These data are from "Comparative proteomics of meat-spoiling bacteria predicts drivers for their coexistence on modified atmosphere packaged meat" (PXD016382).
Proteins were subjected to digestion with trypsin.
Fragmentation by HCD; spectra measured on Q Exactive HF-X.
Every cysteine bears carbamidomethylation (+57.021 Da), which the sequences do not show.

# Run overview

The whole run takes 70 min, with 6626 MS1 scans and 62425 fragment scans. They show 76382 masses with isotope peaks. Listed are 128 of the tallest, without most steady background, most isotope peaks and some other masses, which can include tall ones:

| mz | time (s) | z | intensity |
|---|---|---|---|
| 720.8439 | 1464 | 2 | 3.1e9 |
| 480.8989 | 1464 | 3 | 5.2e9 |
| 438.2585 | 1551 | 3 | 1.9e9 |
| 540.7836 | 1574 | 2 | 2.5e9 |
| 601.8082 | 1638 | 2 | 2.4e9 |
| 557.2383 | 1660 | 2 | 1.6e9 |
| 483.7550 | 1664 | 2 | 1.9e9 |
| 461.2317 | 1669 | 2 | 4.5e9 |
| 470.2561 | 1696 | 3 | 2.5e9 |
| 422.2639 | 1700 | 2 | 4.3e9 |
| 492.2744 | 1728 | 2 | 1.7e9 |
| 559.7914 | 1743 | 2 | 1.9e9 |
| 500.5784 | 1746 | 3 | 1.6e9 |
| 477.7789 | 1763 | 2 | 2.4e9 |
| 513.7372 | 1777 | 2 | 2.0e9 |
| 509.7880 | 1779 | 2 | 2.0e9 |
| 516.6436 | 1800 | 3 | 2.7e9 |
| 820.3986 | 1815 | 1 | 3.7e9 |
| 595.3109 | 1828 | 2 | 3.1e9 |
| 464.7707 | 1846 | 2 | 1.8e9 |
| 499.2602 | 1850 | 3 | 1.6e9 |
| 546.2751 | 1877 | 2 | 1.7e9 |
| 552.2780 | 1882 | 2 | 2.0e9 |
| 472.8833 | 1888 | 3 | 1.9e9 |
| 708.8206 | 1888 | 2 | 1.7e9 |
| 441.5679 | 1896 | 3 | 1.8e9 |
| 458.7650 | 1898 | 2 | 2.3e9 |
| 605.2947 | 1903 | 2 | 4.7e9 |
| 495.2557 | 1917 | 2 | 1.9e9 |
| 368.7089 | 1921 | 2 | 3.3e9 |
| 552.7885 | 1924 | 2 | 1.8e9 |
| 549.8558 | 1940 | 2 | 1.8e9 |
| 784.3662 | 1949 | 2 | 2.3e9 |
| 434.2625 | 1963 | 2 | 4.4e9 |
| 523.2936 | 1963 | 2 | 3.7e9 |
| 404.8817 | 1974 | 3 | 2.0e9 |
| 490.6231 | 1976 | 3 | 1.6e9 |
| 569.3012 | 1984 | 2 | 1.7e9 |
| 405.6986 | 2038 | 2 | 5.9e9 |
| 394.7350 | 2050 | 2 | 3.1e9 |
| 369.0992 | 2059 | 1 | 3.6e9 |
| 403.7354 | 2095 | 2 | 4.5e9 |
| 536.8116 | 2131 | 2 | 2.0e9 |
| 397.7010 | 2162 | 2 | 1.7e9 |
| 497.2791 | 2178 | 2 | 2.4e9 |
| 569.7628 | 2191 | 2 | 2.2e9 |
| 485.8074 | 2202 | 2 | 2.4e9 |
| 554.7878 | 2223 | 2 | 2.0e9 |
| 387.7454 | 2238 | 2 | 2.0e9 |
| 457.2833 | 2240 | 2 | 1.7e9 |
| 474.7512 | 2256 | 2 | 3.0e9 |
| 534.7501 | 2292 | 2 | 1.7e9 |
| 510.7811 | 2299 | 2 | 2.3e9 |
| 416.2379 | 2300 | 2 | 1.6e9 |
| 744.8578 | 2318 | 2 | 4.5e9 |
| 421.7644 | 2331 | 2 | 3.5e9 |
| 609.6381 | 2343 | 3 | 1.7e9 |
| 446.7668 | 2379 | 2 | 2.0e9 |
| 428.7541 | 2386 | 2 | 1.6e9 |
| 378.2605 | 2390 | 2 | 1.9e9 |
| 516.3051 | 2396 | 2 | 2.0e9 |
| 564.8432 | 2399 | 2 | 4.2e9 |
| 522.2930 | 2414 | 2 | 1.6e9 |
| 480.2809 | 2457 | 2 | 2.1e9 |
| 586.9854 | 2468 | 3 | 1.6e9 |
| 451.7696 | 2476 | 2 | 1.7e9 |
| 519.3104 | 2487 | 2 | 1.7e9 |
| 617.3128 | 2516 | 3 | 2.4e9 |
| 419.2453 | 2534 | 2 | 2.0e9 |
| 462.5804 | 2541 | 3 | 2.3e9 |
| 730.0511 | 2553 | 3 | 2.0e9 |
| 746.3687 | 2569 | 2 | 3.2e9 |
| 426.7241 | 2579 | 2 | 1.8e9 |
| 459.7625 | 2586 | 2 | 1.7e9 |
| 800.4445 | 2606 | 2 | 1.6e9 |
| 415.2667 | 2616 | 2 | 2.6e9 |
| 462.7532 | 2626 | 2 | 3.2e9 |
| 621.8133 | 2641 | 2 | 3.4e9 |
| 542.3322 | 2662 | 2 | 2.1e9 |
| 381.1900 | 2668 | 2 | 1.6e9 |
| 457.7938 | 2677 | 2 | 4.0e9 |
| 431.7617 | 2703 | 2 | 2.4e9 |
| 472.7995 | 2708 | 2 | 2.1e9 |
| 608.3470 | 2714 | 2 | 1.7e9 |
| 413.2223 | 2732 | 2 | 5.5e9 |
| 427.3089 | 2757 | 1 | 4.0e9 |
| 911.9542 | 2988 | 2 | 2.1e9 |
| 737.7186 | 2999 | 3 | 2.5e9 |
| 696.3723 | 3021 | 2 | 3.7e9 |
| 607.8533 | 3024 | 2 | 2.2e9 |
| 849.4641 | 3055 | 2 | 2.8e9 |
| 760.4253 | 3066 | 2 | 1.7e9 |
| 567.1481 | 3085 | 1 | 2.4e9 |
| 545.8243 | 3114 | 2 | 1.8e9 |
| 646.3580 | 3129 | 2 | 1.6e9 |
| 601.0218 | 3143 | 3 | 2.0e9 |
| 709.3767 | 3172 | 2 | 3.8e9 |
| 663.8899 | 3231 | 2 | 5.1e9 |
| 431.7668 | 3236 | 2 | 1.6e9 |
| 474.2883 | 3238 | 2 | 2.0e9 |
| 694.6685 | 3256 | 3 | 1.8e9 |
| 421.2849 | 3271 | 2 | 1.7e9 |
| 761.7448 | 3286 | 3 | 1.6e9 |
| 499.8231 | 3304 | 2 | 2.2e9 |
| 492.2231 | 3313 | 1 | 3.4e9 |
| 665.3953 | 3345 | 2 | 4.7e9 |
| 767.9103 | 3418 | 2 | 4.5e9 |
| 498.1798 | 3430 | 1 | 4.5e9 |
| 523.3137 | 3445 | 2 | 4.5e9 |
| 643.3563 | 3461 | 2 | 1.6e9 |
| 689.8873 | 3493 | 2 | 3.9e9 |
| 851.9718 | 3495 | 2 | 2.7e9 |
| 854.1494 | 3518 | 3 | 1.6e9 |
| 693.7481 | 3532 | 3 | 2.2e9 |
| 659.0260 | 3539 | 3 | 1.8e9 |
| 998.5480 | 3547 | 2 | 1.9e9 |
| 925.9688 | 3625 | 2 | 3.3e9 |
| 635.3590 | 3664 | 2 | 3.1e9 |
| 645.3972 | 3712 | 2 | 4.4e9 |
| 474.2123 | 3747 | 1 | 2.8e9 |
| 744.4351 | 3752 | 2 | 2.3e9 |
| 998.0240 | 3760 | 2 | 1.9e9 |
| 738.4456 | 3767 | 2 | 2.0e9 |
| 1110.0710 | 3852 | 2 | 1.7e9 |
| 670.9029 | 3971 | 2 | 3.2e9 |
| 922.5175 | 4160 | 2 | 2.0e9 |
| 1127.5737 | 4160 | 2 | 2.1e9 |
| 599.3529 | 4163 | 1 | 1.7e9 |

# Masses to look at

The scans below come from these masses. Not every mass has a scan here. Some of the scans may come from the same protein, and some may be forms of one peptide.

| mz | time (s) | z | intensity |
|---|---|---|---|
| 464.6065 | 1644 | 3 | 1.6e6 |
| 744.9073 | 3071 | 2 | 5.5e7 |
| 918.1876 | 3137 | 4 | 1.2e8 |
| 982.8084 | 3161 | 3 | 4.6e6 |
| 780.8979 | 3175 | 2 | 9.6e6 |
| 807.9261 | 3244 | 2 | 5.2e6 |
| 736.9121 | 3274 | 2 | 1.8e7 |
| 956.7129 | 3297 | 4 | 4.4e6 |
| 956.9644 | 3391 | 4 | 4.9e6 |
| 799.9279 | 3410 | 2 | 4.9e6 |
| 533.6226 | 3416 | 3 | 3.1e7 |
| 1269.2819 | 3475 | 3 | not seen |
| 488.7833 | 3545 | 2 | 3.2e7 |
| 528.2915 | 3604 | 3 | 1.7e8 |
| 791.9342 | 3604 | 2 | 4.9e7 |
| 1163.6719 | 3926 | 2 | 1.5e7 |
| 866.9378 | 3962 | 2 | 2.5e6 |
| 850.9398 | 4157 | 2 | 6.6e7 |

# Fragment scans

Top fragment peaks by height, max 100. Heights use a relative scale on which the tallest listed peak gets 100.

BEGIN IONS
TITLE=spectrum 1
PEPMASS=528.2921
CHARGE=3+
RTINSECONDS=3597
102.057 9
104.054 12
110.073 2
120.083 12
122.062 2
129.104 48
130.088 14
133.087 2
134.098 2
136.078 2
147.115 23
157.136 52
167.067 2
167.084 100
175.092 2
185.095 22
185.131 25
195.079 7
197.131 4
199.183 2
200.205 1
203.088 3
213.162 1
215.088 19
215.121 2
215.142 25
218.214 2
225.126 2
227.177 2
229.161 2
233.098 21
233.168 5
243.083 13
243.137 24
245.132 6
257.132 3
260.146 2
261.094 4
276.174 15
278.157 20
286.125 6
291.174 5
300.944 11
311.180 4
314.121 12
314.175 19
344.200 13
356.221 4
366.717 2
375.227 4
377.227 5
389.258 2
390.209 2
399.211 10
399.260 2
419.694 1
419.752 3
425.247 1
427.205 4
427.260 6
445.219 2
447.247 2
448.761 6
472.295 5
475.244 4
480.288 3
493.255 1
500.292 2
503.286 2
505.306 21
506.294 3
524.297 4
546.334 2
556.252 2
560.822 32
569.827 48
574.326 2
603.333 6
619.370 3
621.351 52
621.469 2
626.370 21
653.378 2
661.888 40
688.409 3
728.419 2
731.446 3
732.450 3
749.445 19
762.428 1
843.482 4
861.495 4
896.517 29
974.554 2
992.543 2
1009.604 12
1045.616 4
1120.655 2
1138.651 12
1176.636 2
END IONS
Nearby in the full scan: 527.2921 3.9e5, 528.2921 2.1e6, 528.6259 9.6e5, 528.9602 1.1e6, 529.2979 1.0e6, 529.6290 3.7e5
Peak identities: 621.351 (y5); 157.136 (internal AI-CO); 569.827 (y9++); 129.104 (y1-H2O); 661.888 (y11++); 560.822 (y9-H2O++); 896.517 (y7); 215.142 (internal IE-CO); 185.131 (internal AI); 243.137 (internal IE); 147.115 (y1); 505.306 (y8++); 626.370 (y10++); 233.098 (a2); 278.157 (y2); 749.445 (y6); 314.175 (internal AIE); 276.174 (internal FK); 130.088 (y1-NH3); 243.083 (b2-H2O); 344.200 (internal PFV); 1009.604 (y8); 104.054 (M immonium); 314.121 (b3-H2O); 120.083 (F immonium); 1138.651 (y9); 102.057 (a1); 245.132 (internal PF); 448.761 (y7++); 427.260 (internal AIEL); 472.295 (internal KPFV); 377.227 (y3); 475.244 (internal PFVM); 524.297 (y4); 427.205 (b4-H2O); 311.180 (y5++); 356.221 (internal IEL); 261.094 (b2); 375.227 (y6++); 203.088 (internal MA); 260.146 (y2-H2O); 225.126 (internal IE-H2O); 175.092 (internal MA-CO); 445.219 (b4); 653.378 (y11-NH3++); 366.717 (y6-NH3++); 390.209 (internal ELF); 556.252 (b5-H2O); 389.258 (internal LFK)
Proposed peptides:
1. EMAIELFKPFVMK 99%
From: DNA-directed RNA polymerase subunit beta' (rpoC, A0AAW9JXY1)

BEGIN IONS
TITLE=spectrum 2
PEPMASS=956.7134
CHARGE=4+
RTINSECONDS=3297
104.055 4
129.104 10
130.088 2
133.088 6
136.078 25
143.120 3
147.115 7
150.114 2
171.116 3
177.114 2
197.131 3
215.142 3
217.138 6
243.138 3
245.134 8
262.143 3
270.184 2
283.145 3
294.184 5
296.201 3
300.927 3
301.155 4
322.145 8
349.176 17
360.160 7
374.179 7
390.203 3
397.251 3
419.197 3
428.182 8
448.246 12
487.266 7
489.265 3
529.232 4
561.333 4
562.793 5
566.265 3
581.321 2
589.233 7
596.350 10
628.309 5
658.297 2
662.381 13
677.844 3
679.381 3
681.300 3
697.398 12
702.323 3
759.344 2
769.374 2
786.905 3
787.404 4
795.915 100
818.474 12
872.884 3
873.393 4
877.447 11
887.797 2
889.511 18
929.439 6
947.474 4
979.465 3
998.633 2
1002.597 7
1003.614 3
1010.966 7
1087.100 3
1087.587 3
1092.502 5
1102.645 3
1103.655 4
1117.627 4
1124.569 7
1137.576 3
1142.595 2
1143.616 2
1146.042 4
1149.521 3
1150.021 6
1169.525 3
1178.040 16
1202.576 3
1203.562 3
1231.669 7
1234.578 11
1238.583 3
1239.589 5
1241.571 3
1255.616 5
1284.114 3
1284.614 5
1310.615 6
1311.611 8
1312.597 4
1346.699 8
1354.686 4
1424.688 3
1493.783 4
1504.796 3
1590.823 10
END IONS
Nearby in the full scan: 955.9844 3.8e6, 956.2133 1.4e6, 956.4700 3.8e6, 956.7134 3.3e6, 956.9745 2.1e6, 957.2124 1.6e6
Peak identities: 136.078 (Y immonium); 1178.040 (y20++); 697.398 (b7); 1234.578 (y21++); 596.350 (b6); 129.104 (y1-H2O); 428.182 (internal PSQD); 1010.966 (y17++); 1124.569 (b11); 147.115 (y1); 1150.021 (y19++ 13C); 929.439 (y16++); 1284.614 (y22++ 13C); 1239.589 (y11 13C); 562.793 (b11++); 628.309 (b12++); 294.184 (y2); 1255.616 (b12); 1092.502 (y18++); 873.393 (y15++ 13C); 104.055 (M immonium); 1354.686 (b13); 301.155 (b3); 1149.521 (y19++); 872.884 (y15++); 296.201 (internal PVV); 677.844 (b13++); 283.145 (b3-H2O); 197.131 (y3++); 1284.114 (y22++); 1202.576 (y21-CH4SO++); 1169.525 (y20-NH3++); 397.251 (internal PVVT); 679.381 (b7-H2O); 1238.583 (y11); 581.321 (y5); 270.184 (internal VLG); 130.088 (y1-NH3); 658.297 (internal PSQDMV)
Proposed peptides:
1. DGKPVVTPSQDMVLGNYYLTM[+15.9949]EEEGREGEGMVFK via the M+2 peak 90%
2. DGKPVVTPSQDMVLGNYYLTMEEEGREGEGM[+15.9949]VFK via the M+2 peak 5%
Too few site-determining ions to place the modification firmly.
From: DNA-directed RNA polymerase subunit beta' (rpoC, A0AAW9JXY1)

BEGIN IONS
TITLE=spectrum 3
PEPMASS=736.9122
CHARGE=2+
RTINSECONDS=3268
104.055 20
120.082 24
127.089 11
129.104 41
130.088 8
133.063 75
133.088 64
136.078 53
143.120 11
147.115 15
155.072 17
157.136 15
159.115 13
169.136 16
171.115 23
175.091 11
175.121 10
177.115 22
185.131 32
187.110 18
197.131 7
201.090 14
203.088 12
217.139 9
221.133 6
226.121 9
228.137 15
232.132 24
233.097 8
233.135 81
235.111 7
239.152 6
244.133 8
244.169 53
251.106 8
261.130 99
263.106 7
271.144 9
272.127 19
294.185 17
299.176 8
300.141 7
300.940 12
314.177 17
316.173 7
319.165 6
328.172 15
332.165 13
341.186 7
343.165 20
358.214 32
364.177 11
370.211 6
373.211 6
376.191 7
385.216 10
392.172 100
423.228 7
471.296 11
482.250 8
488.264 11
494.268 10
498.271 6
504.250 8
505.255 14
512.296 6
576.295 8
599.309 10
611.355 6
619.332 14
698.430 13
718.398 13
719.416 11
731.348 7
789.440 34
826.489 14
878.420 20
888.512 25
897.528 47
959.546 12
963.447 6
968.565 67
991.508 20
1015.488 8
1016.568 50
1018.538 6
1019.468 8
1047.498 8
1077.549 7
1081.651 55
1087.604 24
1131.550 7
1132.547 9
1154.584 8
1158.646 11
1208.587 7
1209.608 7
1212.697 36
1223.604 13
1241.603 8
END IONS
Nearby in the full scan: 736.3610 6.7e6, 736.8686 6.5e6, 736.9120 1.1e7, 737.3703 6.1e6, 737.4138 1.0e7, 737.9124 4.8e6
Peak identities: 392.172 (b3); 261.130 (b2); 233.135 (a2); 968.565 (y9); 1081.651 (y10); 244.169 (y2); 897.528 (y8); 129.104 (y1-H2O); 1212.697 (y11); 358.214 (y3); 104.055 (M immonium); 328.172 (b3-CH4SO); 147.115 (y1); 505.255 (b4); 826.489 (y7); 698.430 (y6); 471.296 (y4); 364.177 (a3); 271.144 (internal AAQ); 576.295 (b5); 130.088 (y1-NH3); 341.186 (y3-NH3); 316.173 (internal MLA); 197.131 (b2-CH4SO); 512.296 (b5-CH4SO)
Proposed peptides:
1. M[+15.9949]LMLAAQNILNPK 99%
From: DNA-directed RNA polymerase subunit beta' (rpoC, A0AAW9JXY1)
Looks chimeric with: IAEAAGAVAVMALER, charge 2, m/z 736.41; its peaks: 175.121 (y1); 185.131 (b2); 314.177 (b3); 385.216 (b4); 619.332 (y5); 718.398 (y6); 789.440 (y7); 888.512 (y8); 959.546 (y9); 1016.568 (y10); 1087.604 (y11); 1158.646 (y12)

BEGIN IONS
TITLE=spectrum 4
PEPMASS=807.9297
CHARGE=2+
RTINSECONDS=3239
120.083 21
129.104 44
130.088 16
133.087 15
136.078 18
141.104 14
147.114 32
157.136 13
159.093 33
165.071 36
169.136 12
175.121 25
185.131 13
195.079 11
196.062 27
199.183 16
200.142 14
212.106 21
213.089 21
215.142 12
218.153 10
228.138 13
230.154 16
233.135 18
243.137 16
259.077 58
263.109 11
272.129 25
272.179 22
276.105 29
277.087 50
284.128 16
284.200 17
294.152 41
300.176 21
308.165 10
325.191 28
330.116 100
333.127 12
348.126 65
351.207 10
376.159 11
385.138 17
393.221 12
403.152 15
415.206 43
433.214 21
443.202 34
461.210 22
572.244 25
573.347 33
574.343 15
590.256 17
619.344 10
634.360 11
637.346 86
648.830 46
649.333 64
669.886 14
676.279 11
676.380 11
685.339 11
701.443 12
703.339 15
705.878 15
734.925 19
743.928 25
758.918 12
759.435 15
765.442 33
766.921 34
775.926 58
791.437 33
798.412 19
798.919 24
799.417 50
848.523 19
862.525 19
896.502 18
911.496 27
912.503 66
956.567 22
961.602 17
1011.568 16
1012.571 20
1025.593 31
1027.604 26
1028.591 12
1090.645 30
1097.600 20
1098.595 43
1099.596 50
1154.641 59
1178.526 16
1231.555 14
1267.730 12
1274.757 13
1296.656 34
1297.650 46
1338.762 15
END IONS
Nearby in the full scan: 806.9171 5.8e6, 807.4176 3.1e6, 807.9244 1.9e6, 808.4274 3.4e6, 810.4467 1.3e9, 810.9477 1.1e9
Peak identities: 330.116 (b3-H2O); 637.346 (y5); 912.503 (y7); 348.126 (b3); 1154.641 (y9); 259.077 (b2-H2O); 775.926 (p-CH4SO++); 799.417 (p-NH3++); 277.087 (b2); 129.104 (y1-H2O); 294.152 (y2); 443.202 (b4-H2O); 573.347 (y5-CH4SO); 765.442 (y6); 147.114 (y1); 1025.593 (y8); 1090.645 (y9-CH4SO); 572.244 (b5-H2O); 798.919 (p-H2O++); 461.210 (b4); 433.214 (a4); 120.083 (F immonium); 213.089 (b2-CH4SO); 1012.571 (b9-CH4SO 13C); 590.256 (b5); 961.602 (y8-CH4SO); 230.154 (y2-CH4SO); 284.128 (b3-CH4SO); 1011.568 (b9-CH4SO); 130.088 (y1-NH3); 703.339 (b6); 1338.762 (y11); 669.886 (y11++); 1274.757 (y11-CH4SO); 393.221 (y3); 701.443 (y6-CH4SO); 1267.730 (y10)
Proposed peptides:
1. EM[+15.9949]AIELFKPFVM[+15.9949]K 99%
From: DNA-directed RNA polymerase subunit beta' (rpoC, A0AAW9JXY1)

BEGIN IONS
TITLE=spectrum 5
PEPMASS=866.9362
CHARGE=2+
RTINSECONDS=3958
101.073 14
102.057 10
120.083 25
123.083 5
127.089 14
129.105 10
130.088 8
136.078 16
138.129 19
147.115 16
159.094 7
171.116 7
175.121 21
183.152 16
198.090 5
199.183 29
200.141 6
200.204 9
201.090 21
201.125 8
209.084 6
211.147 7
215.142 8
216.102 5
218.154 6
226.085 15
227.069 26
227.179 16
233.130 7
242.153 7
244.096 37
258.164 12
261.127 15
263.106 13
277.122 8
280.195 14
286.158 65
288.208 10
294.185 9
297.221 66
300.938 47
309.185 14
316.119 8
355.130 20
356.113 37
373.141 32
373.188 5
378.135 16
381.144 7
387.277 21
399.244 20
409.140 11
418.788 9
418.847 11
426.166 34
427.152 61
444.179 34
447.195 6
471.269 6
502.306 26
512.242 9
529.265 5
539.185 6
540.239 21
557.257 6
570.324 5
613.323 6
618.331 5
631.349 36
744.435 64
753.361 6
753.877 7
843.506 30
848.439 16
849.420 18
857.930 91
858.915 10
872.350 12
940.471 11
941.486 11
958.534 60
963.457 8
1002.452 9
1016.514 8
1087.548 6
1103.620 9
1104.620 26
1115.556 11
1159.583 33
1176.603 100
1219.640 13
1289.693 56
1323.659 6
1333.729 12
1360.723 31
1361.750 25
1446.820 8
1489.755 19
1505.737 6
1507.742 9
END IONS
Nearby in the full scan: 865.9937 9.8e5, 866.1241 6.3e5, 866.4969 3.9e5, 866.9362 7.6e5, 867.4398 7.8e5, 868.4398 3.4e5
Peak identities: 1176.603 (y9); 857.930 (p-H2O++); 744.435 (y6); 427.152 (b4-NH3); 958.534 (y8); 1289.693 (y10); 244.096 (b2); 356.113 (b3-NH3); 631.349 (y5); 444.179 (b4); 426.166 (b4-H2O); 1159.583 (y9-NH3); 373.141 (b3); 1360.723 (y11); 843.506 (y7); 502.306 (y4); 227.069 (b2-NH3); 175.121 (y1); 201.090 (internal EA); 540.239 (b5-NH3); 387.277 (y3); 355.130 (b3-H2O); 226.085 (b2-H2O); 101.073 (a1); 872.350 (b7-H2O); 288.208 (y2); 102.057 (E immonium); 316.119 (internal DEA); 159.094 (W immonium); 447.195 (internal IW[+31.9898]D); 216.102 (a2)
Proposed peptides:
1. QDEAIW[+31.9898]DVLEDVIR 90%
From: DNA-directed RNA polymerase subunit beta' (rpoC, A0AAW9JXY1)

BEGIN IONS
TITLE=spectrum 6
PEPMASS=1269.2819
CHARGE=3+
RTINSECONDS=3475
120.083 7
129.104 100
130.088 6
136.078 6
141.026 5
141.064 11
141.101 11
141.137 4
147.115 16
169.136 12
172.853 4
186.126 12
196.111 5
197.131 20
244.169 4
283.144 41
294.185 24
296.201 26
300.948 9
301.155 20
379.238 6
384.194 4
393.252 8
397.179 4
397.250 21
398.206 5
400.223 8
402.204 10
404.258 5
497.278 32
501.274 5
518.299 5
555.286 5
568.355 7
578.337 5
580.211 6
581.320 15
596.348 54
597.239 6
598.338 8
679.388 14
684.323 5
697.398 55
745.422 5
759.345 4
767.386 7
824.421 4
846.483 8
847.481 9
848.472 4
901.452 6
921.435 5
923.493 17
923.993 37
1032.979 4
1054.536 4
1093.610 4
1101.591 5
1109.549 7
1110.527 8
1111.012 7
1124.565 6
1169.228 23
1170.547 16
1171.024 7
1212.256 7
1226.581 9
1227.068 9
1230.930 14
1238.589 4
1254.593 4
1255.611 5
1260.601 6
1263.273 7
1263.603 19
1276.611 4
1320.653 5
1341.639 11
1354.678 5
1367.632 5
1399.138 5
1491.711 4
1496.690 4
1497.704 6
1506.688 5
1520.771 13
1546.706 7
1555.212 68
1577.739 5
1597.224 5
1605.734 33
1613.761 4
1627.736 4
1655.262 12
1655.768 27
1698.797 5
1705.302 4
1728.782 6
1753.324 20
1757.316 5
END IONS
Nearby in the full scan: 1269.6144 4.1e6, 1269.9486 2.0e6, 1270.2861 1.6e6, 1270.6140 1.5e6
Peak identities: 129.104 (y1-H2O); 1555.212 (y27++); 697.398 (b7); 596.348 (b6); 283.144 (b3-H2O); 1605.734 (y28++); 497.278 (b5); 1655.768 (y29++ 13C); 296.201 (internal PVV); 294.185 (y2); 1169.228 (y31+++); 397.250 (internal PVVT); 301.155 (b3); 197.131 (y3++); 1753.324 (y31++); 1263.603 (p-NH3+++); 147.115 (y1); 581.320 (y5); 679.388 (b7-H2O); 1230.930 (y33+++); 186.126 (internal GK); 1655.262 (y29++); 1341.639 (y23++); 1226.581 (y21++); 393.252 (y3); 1546.706 (y27-NH3++); 1109.549 (y10); 120.083 (F immonium); 767.386 (y7); 1263.273 (p-H2O+++); 1728.782 (y15); 130.088 (y1-NH3); 1124.565 (b11); 1497.704 (y26-H2O++); 136.078 (Y immonium); 901.452 (b17++); 1367.632 (y12); 921.435 (y16++); 1698.797 (b31-NH3++); 1255.611 (b12); 1354.678 (b13); 555.286 (y10++); 1506.688 (y26++); 398.206 (b4); 1399.138 (y24++); 578.337 (b6-H2O); 1597.224 (y28-NH3++); 684.323 (y12++); 1238.589 (y11); 1496.690 (y13); 1627.736 (y14); 384.194 (y7++)
Proposed peptides:
1. DGKPVVTPSQDMVLGNYYLTMEEEGREGEGMVFK 99%
From: DNA-directed RNA polymerase subunit beta' (rpoC, A0AAW9JXY1)

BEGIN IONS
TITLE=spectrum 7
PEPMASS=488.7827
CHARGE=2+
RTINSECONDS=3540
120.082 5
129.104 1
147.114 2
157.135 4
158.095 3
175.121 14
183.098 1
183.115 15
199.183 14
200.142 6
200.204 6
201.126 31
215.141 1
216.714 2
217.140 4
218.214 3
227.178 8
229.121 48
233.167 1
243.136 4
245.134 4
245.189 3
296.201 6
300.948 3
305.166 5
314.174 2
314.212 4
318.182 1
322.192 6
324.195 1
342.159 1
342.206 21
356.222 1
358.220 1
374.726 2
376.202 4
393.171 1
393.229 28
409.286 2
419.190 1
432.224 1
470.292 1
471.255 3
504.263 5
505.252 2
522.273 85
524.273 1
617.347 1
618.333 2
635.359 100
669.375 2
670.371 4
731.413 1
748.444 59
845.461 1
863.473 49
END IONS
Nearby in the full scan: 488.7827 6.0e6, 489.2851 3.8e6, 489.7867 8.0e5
Peak identities: 635.359 (y5); 522.273 (y4); 748.444 (y6); 863.473 (y7); 229.121 (b2); 201.126 (a2); 393.229 (y3); 342.206 (b3); 175.121 (y1); 199.183 (internal IL-CO); 227.178 (internal IL); 322.192 (y2); 120.082 (F immonium); 305.166 (y2-NH3); 504.263 (y4-H2O); 314.212 (a3); 243.136 (internal LE); 376.202 (y3-NH3); 158.095 (y1-NH3); 505.252 (y4-NH3); 618.333 (y5-NH3); 314.174 (internal LEA); 374.726 (y6++); 318.182 (y5++); 845.461 (y7-H2O); 617.347 (y5-H2O); 215.141 (internal LE-CO); 356.222 (internal ILE); 324.195 (b3-H2O); 731.413 (y6-NH3)
Proposed peptides:
1. LDILEAFR 98%
From: DNA-directed RNA polymerase subunit beta' (rpoC, A0AAW9JXY1)

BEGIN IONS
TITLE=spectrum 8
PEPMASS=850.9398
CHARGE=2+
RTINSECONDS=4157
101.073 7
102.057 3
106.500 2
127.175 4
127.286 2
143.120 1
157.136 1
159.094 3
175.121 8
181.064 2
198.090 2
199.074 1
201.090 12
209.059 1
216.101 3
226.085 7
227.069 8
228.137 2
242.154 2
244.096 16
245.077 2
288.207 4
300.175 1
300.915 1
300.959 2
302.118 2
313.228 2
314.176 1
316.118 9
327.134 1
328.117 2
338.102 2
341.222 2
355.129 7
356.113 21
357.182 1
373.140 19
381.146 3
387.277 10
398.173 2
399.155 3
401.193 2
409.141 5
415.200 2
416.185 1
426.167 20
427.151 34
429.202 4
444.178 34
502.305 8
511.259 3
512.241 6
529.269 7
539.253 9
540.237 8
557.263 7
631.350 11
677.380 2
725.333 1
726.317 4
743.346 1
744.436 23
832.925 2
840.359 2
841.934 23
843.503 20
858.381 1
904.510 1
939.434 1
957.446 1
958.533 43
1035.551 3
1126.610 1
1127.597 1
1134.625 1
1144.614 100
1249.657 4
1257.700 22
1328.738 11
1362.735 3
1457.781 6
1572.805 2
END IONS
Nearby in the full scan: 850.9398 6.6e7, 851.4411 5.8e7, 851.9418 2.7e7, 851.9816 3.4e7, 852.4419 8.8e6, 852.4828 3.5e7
Against scan 5, the neutral mass is about 31.99 Da lighter. Shared peaks include that scan's y1, y2, y3, y4, y5, y6, y7 and y8. Moved by the same mass: that scan's y9 to 1144.614, y10 to 1257.700, y11 to 1328.738.
Peak identities: 1144.614 (y9); 958.533 (y8); 427.151 (b4-NH3); 444.178 (b4); 841.934 (p-H2O++); 744.436 (y6); 1257.700 (y10); 356.113 (b3-NH3); 843.503 (y7); 426.167 (b4-H2O); 373.140 (b3); 244.096 (b2); 201.090 (internal EA); 1328.738 (y11); 631.350 (y5); 387.277 (y3); 316.118 (internal DEA); 539.253 (b5-H2O); 502.305 (y4); 227.069 (b2-NH3); 540.237 (b5-NH3); 175.121 (y1); 557.263 (b5); 529.269 (a5); 355.129 (b3-H2O); 226.085 (b2-H2O); 101.073 (a1); 1457.781 (y12); 429.202 (internal DEAI); 288.207 (y2); 726.317 (b6-NH3); 102.057 (E immonium); 216.101 (a2); 159.094 (W immonium); 840.359 (b7-H2O); 302.118 (internal WD); 415.200 (internal IWD); 1572.805 (y13); 743.346 (b6); 300.175 (internal IW); 314.176 (internal EAI); 957.446 (b8); 858.381 (b7); 416.185 (a4); 1126.610 (y9-H2O); 725.333 (b6-H2O); 939.434 (b8-H2O); 1127.597 (y9-NH3)
Proposed peptides:
1. QDEAIWDVLEDVIR 99%
From: DNA-directed RNA polymerase subunit beta' (rpoC, A0AAW9JXY1)

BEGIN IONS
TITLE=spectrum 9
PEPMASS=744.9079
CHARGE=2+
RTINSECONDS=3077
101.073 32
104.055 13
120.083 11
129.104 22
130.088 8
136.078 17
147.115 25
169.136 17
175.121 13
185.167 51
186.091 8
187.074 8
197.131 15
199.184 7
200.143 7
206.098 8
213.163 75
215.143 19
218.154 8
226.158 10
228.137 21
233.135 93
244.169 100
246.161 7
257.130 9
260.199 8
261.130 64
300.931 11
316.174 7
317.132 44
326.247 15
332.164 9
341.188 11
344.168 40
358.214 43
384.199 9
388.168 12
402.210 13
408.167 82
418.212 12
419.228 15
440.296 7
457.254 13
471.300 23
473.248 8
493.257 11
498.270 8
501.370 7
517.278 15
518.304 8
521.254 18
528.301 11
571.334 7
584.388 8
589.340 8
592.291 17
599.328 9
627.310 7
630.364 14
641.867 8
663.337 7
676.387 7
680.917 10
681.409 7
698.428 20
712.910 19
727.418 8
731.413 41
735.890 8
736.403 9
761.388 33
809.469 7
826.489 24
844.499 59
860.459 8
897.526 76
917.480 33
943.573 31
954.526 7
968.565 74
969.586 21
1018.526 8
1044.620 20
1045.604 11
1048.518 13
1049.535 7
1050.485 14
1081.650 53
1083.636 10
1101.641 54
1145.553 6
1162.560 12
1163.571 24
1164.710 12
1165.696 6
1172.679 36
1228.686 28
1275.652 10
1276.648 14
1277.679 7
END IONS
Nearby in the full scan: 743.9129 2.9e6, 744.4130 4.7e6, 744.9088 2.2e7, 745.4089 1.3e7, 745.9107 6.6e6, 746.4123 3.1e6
Compared with scan 3, this peptide measures about 15.99 Da heavier. Recurring here: scan 3's y2, y3, y4, y6, y7, y8, y9 and y10. Moved by the same mass: scan 3's b3 to 408.167, b4 to 521.254, b5 to 592.291, y11 to 1228.686.
Peak identities: 244.169 (y2); 233.135 (a2); 408.167 (b3); 897.526 (y8); 968.565 (y9); 261.130 (b2); 1081.650 (y10); 358.214 (y3); 344.168 (b3-CH4SO); 101.073 (Q immonium); 1228.686 (y11); 147.115 (y1); 826.489 (y7); 471.300 (y4); 129.104 (y1-H2O); 698.428 (y6); 712.910 (p-CH4SO++); 521.254 (b4); 592.291 (b5); 197.131 (b2-CH4SO); 104.055 (M immonium); 457.254 (b4-CH4SO); 341.188 (y3-NH3); 493.257 (a4); 226.158 (y2-H2O); 736.403 (p-NH3++); 599.328 (b6-CH4SO); 584.388 (y5); 130.088 (y1-NH3); 1018.526 (b9); 809.469 (y7-NH3); 954.526 (b9-CH4SO)
Proposed peptides:
1. M[+15.9949]LM[+15.9949]LAAQNILNPK 99%
From: DNA-directed RNA polymerase subunit beta' (rpoC, A0AAW9JXY1)

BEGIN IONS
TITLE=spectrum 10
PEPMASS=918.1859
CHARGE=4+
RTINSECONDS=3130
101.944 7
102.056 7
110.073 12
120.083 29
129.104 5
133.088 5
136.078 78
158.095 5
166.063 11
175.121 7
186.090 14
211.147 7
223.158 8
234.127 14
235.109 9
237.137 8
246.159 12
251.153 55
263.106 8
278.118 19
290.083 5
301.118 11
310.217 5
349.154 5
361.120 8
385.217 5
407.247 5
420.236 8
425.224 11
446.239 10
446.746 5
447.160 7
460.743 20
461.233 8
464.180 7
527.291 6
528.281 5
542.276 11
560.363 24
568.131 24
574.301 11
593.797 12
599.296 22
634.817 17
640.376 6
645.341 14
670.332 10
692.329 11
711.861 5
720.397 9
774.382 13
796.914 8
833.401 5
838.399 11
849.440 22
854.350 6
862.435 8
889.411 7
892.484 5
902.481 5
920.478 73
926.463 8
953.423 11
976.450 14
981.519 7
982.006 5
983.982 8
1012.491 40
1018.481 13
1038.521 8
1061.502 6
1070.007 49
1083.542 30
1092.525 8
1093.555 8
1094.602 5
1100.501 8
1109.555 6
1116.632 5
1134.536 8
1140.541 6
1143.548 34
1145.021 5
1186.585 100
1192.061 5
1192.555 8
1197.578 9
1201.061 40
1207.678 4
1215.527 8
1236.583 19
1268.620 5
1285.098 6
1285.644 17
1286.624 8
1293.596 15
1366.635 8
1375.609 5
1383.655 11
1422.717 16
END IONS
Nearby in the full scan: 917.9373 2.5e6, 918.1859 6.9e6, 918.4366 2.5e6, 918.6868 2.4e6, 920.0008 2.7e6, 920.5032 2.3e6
Peak identities: 1186.585 (y11); 136.078 (Y immonium); 920.478 (b8); 251.153 (b2); 1070.007 (y20++); 1012.491 (y19++); 1201.061 (y22++); 1143.548 (y21++); 1083.542 (b9); 120.083 (F immonium); 560.363 (b5); 599.296 (b10++); 849.440 (b7); 460.743 (b8++); 278.118 (internal YN); 1236.583 (y23++); 1285.644 (y12); 634.817 (b11++); 1422.717 (y13); 1293.596 (y24++); 186.090 (internal NA); 645.341 (y6); 976.450 (y9); 774.382 (y7); 110.073 (H immonium); 246.159 (y2); 593.797 (y11++); 425.224 (b7++); 574.301 (y5); 692.329 (b12++); 1383.655 (b12); 301.118 (internal NAD); 542.276 (b9++); 670.332 (internal PLVCEA); 446.239 (y4); 720.397 (b6); 235.109 (internal AY); 1197.578 (b10); 926.463 (y17++); 1134.536 (y21-H2O++); 796.914 (y15++); 237.137 (internal VH); 983.982 (y18++); 361.120 (internal CEA); 263.106 (internal DF); 1366.635 (b12-NH3); 223.158 (a2); 862.435 (y16++); 464.180 (internal YNAD); 211.147 (internal PL); 889.411 (y8); 102.056 (E immonium); 175.121 (y1); 1061.502 (y20-NH3++); 349.154 (internal AYN); 290.083 (internal CE); 1268.620 (b11); 711.861 (y13++); 158.095 (y1-NH3); 407.247 (internal AVHV); 310.217 (internal PLV); 892.484 (a8)
Proposed peptides:
1. LHPLVCEAYNADFDGDQMAVHVPLSDEAQAEAR via the M+1 peak 99%
From: DNA-directed RNA polymerase subunit beta' (rpoC, A0AAW9JXY1)

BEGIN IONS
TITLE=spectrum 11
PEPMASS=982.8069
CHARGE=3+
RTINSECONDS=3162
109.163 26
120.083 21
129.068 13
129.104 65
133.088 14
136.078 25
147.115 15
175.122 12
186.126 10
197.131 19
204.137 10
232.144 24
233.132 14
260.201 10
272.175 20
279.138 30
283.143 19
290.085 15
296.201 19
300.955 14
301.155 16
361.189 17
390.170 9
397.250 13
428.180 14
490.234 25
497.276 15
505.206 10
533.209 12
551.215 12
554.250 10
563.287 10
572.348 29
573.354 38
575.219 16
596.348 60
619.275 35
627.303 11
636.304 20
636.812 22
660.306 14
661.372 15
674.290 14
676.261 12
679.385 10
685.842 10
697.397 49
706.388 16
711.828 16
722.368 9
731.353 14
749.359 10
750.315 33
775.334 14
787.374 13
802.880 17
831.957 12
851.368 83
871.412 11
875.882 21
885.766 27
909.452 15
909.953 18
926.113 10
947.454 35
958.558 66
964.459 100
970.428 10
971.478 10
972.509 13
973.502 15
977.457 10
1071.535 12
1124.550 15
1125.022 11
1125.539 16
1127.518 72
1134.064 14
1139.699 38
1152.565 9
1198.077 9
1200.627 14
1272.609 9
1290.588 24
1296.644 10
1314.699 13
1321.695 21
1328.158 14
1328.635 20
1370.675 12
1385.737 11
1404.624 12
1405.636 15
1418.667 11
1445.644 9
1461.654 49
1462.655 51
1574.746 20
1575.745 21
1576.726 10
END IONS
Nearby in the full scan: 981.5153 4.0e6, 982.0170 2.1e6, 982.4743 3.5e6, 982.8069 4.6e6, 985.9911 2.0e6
Peak identities: 964.459 (y8); 851.368 (y7); 1127.518 (y9); 596.348 (b6); 1462.655 (y12 13C); 1461.654 (y12); 697.397 (b7); 619.275 (y5); 750.315 (y6); 490.234 (y4); 136.078 (Y immonium); 232.144 (y2); 1290.588 (y10); 636.812 (b12++ 13C); 1575.745 (y13 13C); 636.304 (b12++); 1574.746 (y13); 283.143 (b3-H2O); 296.201 (internal PVV); 909.953 (b17++ 13C); 361.189 (y3); 301.155 (b3); 575.219 (internal PSQDM[+15.9949]); 497.276 (b5); 1405.636 (y11 13C); 909.452 (b17++); 674.290 (internal PSQDM[+15.9949]V); 428.180 (internal PSQD); 397.250 (internal PVVT); 175.122 (y1); 1404.624 (y11); 1370.675 (b13); 627.303 (b12-H2O++); 679.385 (b7-H2O); 685.842 (b13++)
Proposed peptides:
1. DGKPVVTPSQDM[+15.9949]VLGNYYLTMEEEGR via the M+2 peak 85%
2. DGKPVVTPSQ[+0.9840]DM[+15.9949]VLGNYYLTMEEEGR via the M+1 peak 10%
The 1 Da shift has two readings: isotope or deamidation.
From: DNA-directed RNA polymerase subunit beta' (rpoC, A0AAW9JXY1)

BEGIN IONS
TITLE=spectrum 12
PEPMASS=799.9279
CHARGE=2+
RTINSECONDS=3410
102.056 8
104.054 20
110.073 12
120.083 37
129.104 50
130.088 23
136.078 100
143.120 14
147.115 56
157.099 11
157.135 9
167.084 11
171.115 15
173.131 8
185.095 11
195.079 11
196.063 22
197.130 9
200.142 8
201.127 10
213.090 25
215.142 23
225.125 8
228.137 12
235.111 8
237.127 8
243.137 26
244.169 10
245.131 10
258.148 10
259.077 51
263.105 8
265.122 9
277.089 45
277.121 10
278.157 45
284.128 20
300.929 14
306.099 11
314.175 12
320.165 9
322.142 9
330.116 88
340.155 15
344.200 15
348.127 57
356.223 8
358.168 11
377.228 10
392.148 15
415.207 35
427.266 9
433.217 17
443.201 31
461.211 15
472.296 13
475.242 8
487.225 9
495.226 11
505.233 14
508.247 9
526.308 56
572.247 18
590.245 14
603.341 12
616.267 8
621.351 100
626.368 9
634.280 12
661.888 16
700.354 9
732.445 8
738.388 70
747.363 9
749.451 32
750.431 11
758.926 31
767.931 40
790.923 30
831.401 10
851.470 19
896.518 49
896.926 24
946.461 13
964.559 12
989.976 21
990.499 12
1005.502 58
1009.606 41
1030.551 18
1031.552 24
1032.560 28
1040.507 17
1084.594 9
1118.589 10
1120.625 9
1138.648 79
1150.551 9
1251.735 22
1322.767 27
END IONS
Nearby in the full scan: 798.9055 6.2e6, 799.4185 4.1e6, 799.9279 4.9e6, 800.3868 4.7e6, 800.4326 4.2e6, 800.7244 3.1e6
Relative to scan 4, the neutral mass is about 16.00 Da lighter. Recurring here: scan 4's b2, b3, b4 and y1. Moved by the same mass: that scan's y2 to 278.157, y3 to 377.228, y5 to 621.351, y6 to 749.451, y7 to 896.518.
Peak identities: 621.351 (y5); 330.116 (b3-H2O); 1138.648 (y9); 348.127 (b3); 147.115 (y1); 259.077 (b2-H2O); 129.104 (y1-H2O); 896.518 (y7); 278.157 (y2); 277.089 (b2); 1009.606 (y8); 767.931 (p-CH4SO++); 120.083 (F immonium); 749.451 (y6); 443.201 (b4-H2O); 790.923 (p-H2O++); 1322.767 (y11); 243.137 (internal IE); 213.090 (b2-CH4SO); 130.088 (y1-NH3); 215.142 (internal IE-CO); 1251.735 (y10); 284.128 (b3-CH4SO); 104.054 (M immonium); 572.247 (b5-H2O); 433.217 (a4); 661.888 (y11++); 461.211 (b4); 344.200 (internal PFV); 472.296 (internal KPFV); 314.175 (internal AIE); 377.228 (y3); 245.131 (internal PF); 626.368 (y10++); 102.056 (a1); 356.223 (internal IEL); 225.125 (internal IE-H2O); 475.242 (internal PFVM)
Proposed peptides:
1. EM[+15.9949]AIELFKPFVMK 99%
From: DNA-directed RNA polymerase subunit beta' (rpoC, A0AAW9JXY1)
Looks chimeric with: VGYTSVMFDGSHLPFEENLEK, charge 3, m/z 800.39; its peaks: 157.099 (b2); 320.165 (b3); 508.247 (b5); 1005.502 (y8); 1118.589 (y9)

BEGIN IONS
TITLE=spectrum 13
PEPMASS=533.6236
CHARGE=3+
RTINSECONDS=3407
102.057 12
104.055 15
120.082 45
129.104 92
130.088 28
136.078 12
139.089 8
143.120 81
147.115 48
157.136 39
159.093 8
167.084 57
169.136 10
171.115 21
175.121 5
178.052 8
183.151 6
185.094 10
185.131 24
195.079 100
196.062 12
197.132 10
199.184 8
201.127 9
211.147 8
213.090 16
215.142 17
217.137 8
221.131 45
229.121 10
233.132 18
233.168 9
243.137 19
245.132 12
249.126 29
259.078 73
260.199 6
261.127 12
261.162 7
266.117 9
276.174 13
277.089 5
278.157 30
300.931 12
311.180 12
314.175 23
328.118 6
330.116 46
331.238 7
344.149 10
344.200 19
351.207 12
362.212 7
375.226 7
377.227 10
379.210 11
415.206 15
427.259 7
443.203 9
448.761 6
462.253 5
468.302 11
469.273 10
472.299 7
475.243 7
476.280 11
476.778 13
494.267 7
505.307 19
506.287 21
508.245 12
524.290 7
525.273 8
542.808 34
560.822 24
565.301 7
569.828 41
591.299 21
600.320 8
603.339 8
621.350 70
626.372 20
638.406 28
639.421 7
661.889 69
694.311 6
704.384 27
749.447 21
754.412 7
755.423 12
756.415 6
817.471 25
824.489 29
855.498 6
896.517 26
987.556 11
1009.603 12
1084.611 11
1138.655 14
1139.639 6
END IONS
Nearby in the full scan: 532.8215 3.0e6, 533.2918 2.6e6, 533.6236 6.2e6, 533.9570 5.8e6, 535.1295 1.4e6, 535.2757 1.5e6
Same neutral mass as scan 12, in a different charge state and at about the same time. Recurring here: scan 12's y3, y5, y6, y7, y8, y9, y10++ and y11++.
Peak identities: 129.104 (y1-H2O); 259.078 (b2-H2O); 621.350 (y5); 661.889 (y11++); 147.115 (y1); 330.116 (b3-H2O); 120.082 (F immonium); 569.828 (y9++); 278.157 (y2); 130.088 (y1-NH3); 896.517 (y7); 560.822 (y9-H2O++); 314.175 (internal AIE); 506.287 (y4-H2O); 749.447 (y6); 626.372 (y10++); 505.307 (y8++); 344.200 (internal PFV); 213.090 (b2-CH4SO); 104.055 (M immonium); 1138.655 (y9); 1009.603 (y8); 102.057 (a1); 311.180 (y5++); 261.127 (y2-NH3); 377.227 (y3); 443.203 (b4-H2O); 472.299 (internal KPFV); 427.259 (internal AIEL); 375.226 (y6++); 475.243 (internal PFVM); 448.761 (y7++); 277.089 (b2)
Proposed peptides:
1. EM[+15.9949]AIELFKPFVMK 99%
From: DNA-directed RNA polymerase subunit beta' (rpoC, A0AAW9JXY1)

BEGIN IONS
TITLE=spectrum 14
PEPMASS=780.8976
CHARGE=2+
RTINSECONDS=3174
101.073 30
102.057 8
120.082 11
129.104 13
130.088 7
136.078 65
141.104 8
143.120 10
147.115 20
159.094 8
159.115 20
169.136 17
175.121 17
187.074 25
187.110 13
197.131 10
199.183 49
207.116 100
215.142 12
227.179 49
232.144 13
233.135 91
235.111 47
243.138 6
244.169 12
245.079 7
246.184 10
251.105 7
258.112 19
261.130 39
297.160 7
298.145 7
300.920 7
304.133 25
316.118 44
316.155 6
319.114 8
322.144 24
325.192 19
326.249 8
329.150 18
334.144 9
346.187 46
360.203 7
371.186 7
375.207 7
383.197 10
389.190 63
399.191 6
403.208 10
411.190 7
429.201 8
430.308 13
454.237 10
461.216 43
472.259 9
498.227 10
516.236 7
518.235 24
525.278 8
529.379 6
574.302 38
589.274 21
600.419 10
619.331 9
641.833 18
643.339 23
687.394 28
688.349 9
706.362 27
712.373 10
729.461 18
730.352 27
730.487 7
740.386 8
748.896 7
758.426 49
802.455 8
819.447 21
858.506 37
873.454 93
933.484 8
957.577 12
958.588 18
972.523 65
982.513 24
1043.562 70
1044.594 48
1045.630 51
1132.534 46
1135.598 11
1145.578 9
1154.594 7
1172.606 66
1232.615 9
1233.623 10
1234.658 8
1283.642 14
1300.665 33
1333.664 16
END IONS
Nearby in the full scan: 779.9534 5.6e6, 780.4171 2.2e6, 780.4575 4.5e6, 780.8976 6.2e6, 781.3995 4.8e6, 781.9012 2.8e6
Peak identities: 873.454 (y8); 233.135 (a2); 1043.562 (y10); 1172.606 (y11); 972.523 (y9); 389.190 (b3); 758.426 (y7); 346.187 (y3); 461.216 (y4); 261.130 (b2); 574.302 (y5); 1300.665 (y12); 101.073 (Q immonium); 687.394 (y6); 518.235 (b4); 589.274 (b5); 325.192 (b3-CH4SO); 329.150 (internal QEA); 641.833 (y12-H2O++); 175.121 (y1); 1283.642 (y12-NH3); 232.144 (y2); 197.131 (b2-CH4SO); 454.237 (b4-CH4SO); 688.349 (b6); 102.057 (E immonium); 748.896 (p-CH4SO++); 1154.594 (y11-H2O)
Proposed peptides:
1. M[+15.9949]LQEAVDALIDNGR 99%
From: DNA-directed RNA polymerase subunit beta' (rpoC, A0AAW9JXY1)

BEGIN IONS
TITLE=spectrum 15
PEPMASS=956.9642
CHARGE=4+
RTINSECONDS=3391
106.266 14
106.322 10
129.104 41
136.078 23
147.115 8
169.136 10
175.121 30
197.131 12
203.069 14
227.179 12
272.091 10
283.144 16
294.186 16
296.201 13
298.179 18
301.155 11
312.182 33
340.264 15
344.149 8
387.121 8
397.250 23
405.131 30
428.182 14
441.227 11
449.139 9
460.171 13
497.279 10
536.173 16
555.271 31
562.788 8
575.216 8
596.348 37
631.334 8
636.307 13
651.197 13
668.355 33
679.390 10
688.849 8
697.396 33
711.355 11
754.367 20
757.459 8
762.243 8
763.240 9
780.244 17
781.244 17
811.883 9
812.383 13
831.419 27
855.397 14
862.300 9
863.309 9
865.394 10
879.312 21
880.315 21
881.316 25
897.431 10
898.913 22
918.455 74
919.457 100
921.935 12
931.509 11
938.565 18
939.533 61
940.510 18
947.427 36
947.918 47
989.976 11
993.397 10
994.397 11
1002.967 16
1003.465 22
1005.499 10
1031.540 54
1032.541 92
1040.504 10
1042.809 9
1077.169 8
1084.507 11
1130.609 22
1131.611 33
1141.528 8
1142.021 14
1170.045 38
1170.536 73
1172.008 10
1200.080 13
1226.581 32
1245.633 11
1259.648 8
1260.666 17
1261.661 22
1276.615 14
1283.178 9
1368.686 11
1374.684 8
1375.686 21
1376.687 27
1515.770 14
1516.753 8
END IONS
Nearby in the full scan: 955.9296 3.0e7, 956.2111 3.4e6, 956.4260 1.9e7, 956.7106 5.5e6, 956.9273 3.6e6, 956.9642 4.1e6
Peak identities: 1170.536 (y20++ 13C); 129.104 (y1-H2O); 1170.045 (y20++); 596.348 (b6); 697.396 (b7); 1226.581 (y21++); 136.078 (Y immonium); 1003.465 (y17++ 13C); 294.186 (y2); 283.144 (b3-H2O); 1002.967 (y17++); 1142.021 (y19++ 13C); 636.307 (b12++); 197.131 (y3++); 301.155 (b3); 1084.507 (y18++); 497.279 (b5); 679.390 (b7-H2O); 562.788 (b11++); 147.115 (y1); 1141.528 (y19++)
Proposed peptides:
1. DGKPVVTPSQDM[+15.9949]VLGNYYLTMEEEGREGEGMVFK via the M+3 peak 90%
From: DNA-directed RNA polymerase subunit beta' (rpoC, A0AAW9JXY1)

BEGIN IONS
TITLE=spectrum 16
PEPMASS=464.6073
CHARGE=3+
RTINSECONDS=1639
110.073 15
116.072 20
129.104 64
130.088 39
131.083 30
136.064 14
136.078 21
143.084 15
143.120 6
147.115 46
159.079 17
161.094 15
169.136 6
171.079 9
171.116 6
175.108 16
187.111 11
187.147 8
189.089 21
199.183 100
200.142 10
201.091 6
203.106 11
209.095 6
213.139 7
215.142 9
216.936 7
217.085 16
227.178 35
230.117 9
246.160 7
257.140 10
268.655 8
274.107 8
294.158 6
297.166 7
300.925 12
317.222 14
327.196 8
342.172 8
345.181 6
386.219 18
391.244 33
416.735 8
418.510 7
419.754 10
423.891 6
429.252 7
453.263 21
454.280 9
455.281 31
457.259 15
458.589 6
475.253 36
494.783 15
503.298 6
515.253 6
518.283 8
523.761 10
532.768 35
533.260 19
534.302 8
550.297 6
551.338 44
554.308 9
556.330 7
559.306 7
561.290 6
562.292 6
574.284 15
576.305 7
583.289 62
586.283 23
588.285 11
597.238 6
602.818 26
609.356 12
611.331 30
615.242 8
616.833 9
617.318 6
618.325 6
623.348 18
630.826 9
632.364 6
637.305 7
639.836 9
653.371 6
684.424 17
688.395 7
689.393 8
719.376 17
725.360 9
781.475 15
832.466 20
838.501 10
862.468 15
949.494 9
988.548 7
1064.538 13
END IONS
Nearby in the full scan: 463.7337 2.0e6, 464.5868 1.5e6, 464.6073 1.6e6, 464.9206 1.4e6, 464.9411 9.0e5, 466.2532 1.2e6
Peak identities: 129.104 (y1-H2O); 147.115 (y1); 130.088 (y1-NH3); 391.244 (y7++); 611.331 (b6); 453.263 (b4); 623.348 (b12++); 684.424 (y6); 781.475 (y7); 257.140 (b2); 838.501 (y8); 419.754 (y8++); 554.308 (b5); 268.655 (b5-H2O++); 518.283 (b10++); 297.166 (b6-H2O++)
Proposed peptides:
1. [+43.0058]-GRPVTGPGNRPLK 75%
From: DNA-directed RNA polymerase subunit beta' (rpoC, A0AAW9JXY1), if the peptide is right

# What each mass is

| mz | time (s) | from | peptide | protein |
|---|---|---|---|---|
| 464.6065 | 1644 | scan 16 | [+43.0058]-GRPVTGPGNRPLK (uncertain) | rpoC, if the peptide is right |
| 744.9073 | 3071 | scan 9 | M[+15.9949]LM[+15.9949]LAAQNILNPK | rpoC |
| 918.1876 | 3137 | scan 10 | LHPLVCEAYNADFDGDQMAVHVPLSDEAQAEAR via the M+1 peak | rpoC |
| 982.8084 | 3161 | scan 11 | DGKPVVTPSQDM[+15.9949]VLGNYYLTMEEEGR via the M+2 peak | rpoC |
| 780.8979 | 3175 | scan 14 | M[+15.9949]LQEAVDALIDNGR | rpoC |
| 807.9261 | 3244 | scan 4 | EM[+15.9949]AIELFKPFVM[+15.9949]K | rpoC |
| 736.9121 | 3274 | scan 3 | M[+15.9949]LMLAAQNILNPK | rpoC |
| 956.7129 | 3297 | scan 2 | DGKPVVTPSQDMVLGNYYLTM[+15.9949]EEEGREGEGMVFK via the M+2 peak (site uncertain) | rpoC |
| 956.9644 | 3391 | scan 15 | DGKPVVTPSQDM[+15.9949]VLGNYYLTMEEEGREGEGMVFK via the M+3 peak | rpoC |
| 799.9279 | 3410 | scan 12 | EM[+15.9949]AIELFKPFVMK | rpoC |
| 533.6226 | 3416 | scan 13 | EM[+15.9949]AIELFKPFVMK | rpoC |
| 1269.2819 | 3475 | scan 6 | DGKPVVTPSQDMVLGNYYLTMEEEGREGEGMVFK | rpoC |
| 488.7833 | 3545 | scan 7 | LDILEAFR | rpoC |
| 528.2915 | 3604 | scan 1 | EMAIELFKPFVMK | rpoC |
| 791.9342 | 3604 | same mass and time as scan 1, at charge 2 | EMAIELFKPFVMK | rpoC |
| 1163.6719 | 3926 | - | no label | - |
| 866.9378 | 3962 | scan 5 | QDEAIW[+31.9898]DVLEDVIR | rpoC |
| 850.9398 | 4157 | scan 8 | QDEAIWDVLEDVIR | rpoC |

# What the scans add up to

- Scans 1, 2, 3, 4, 5, 6, 7, 8, 9, 10, 11, 12, 13, 14 and 15: 8 peptides of DNA-directed RNA polymerase subunit beta' (rpoC, A0AAW9JXY1). These scans cover residues 210-217, 287-300, 360-372, 393-406 and 438-517 of its 1215 residues. Scan 16 may belong here too.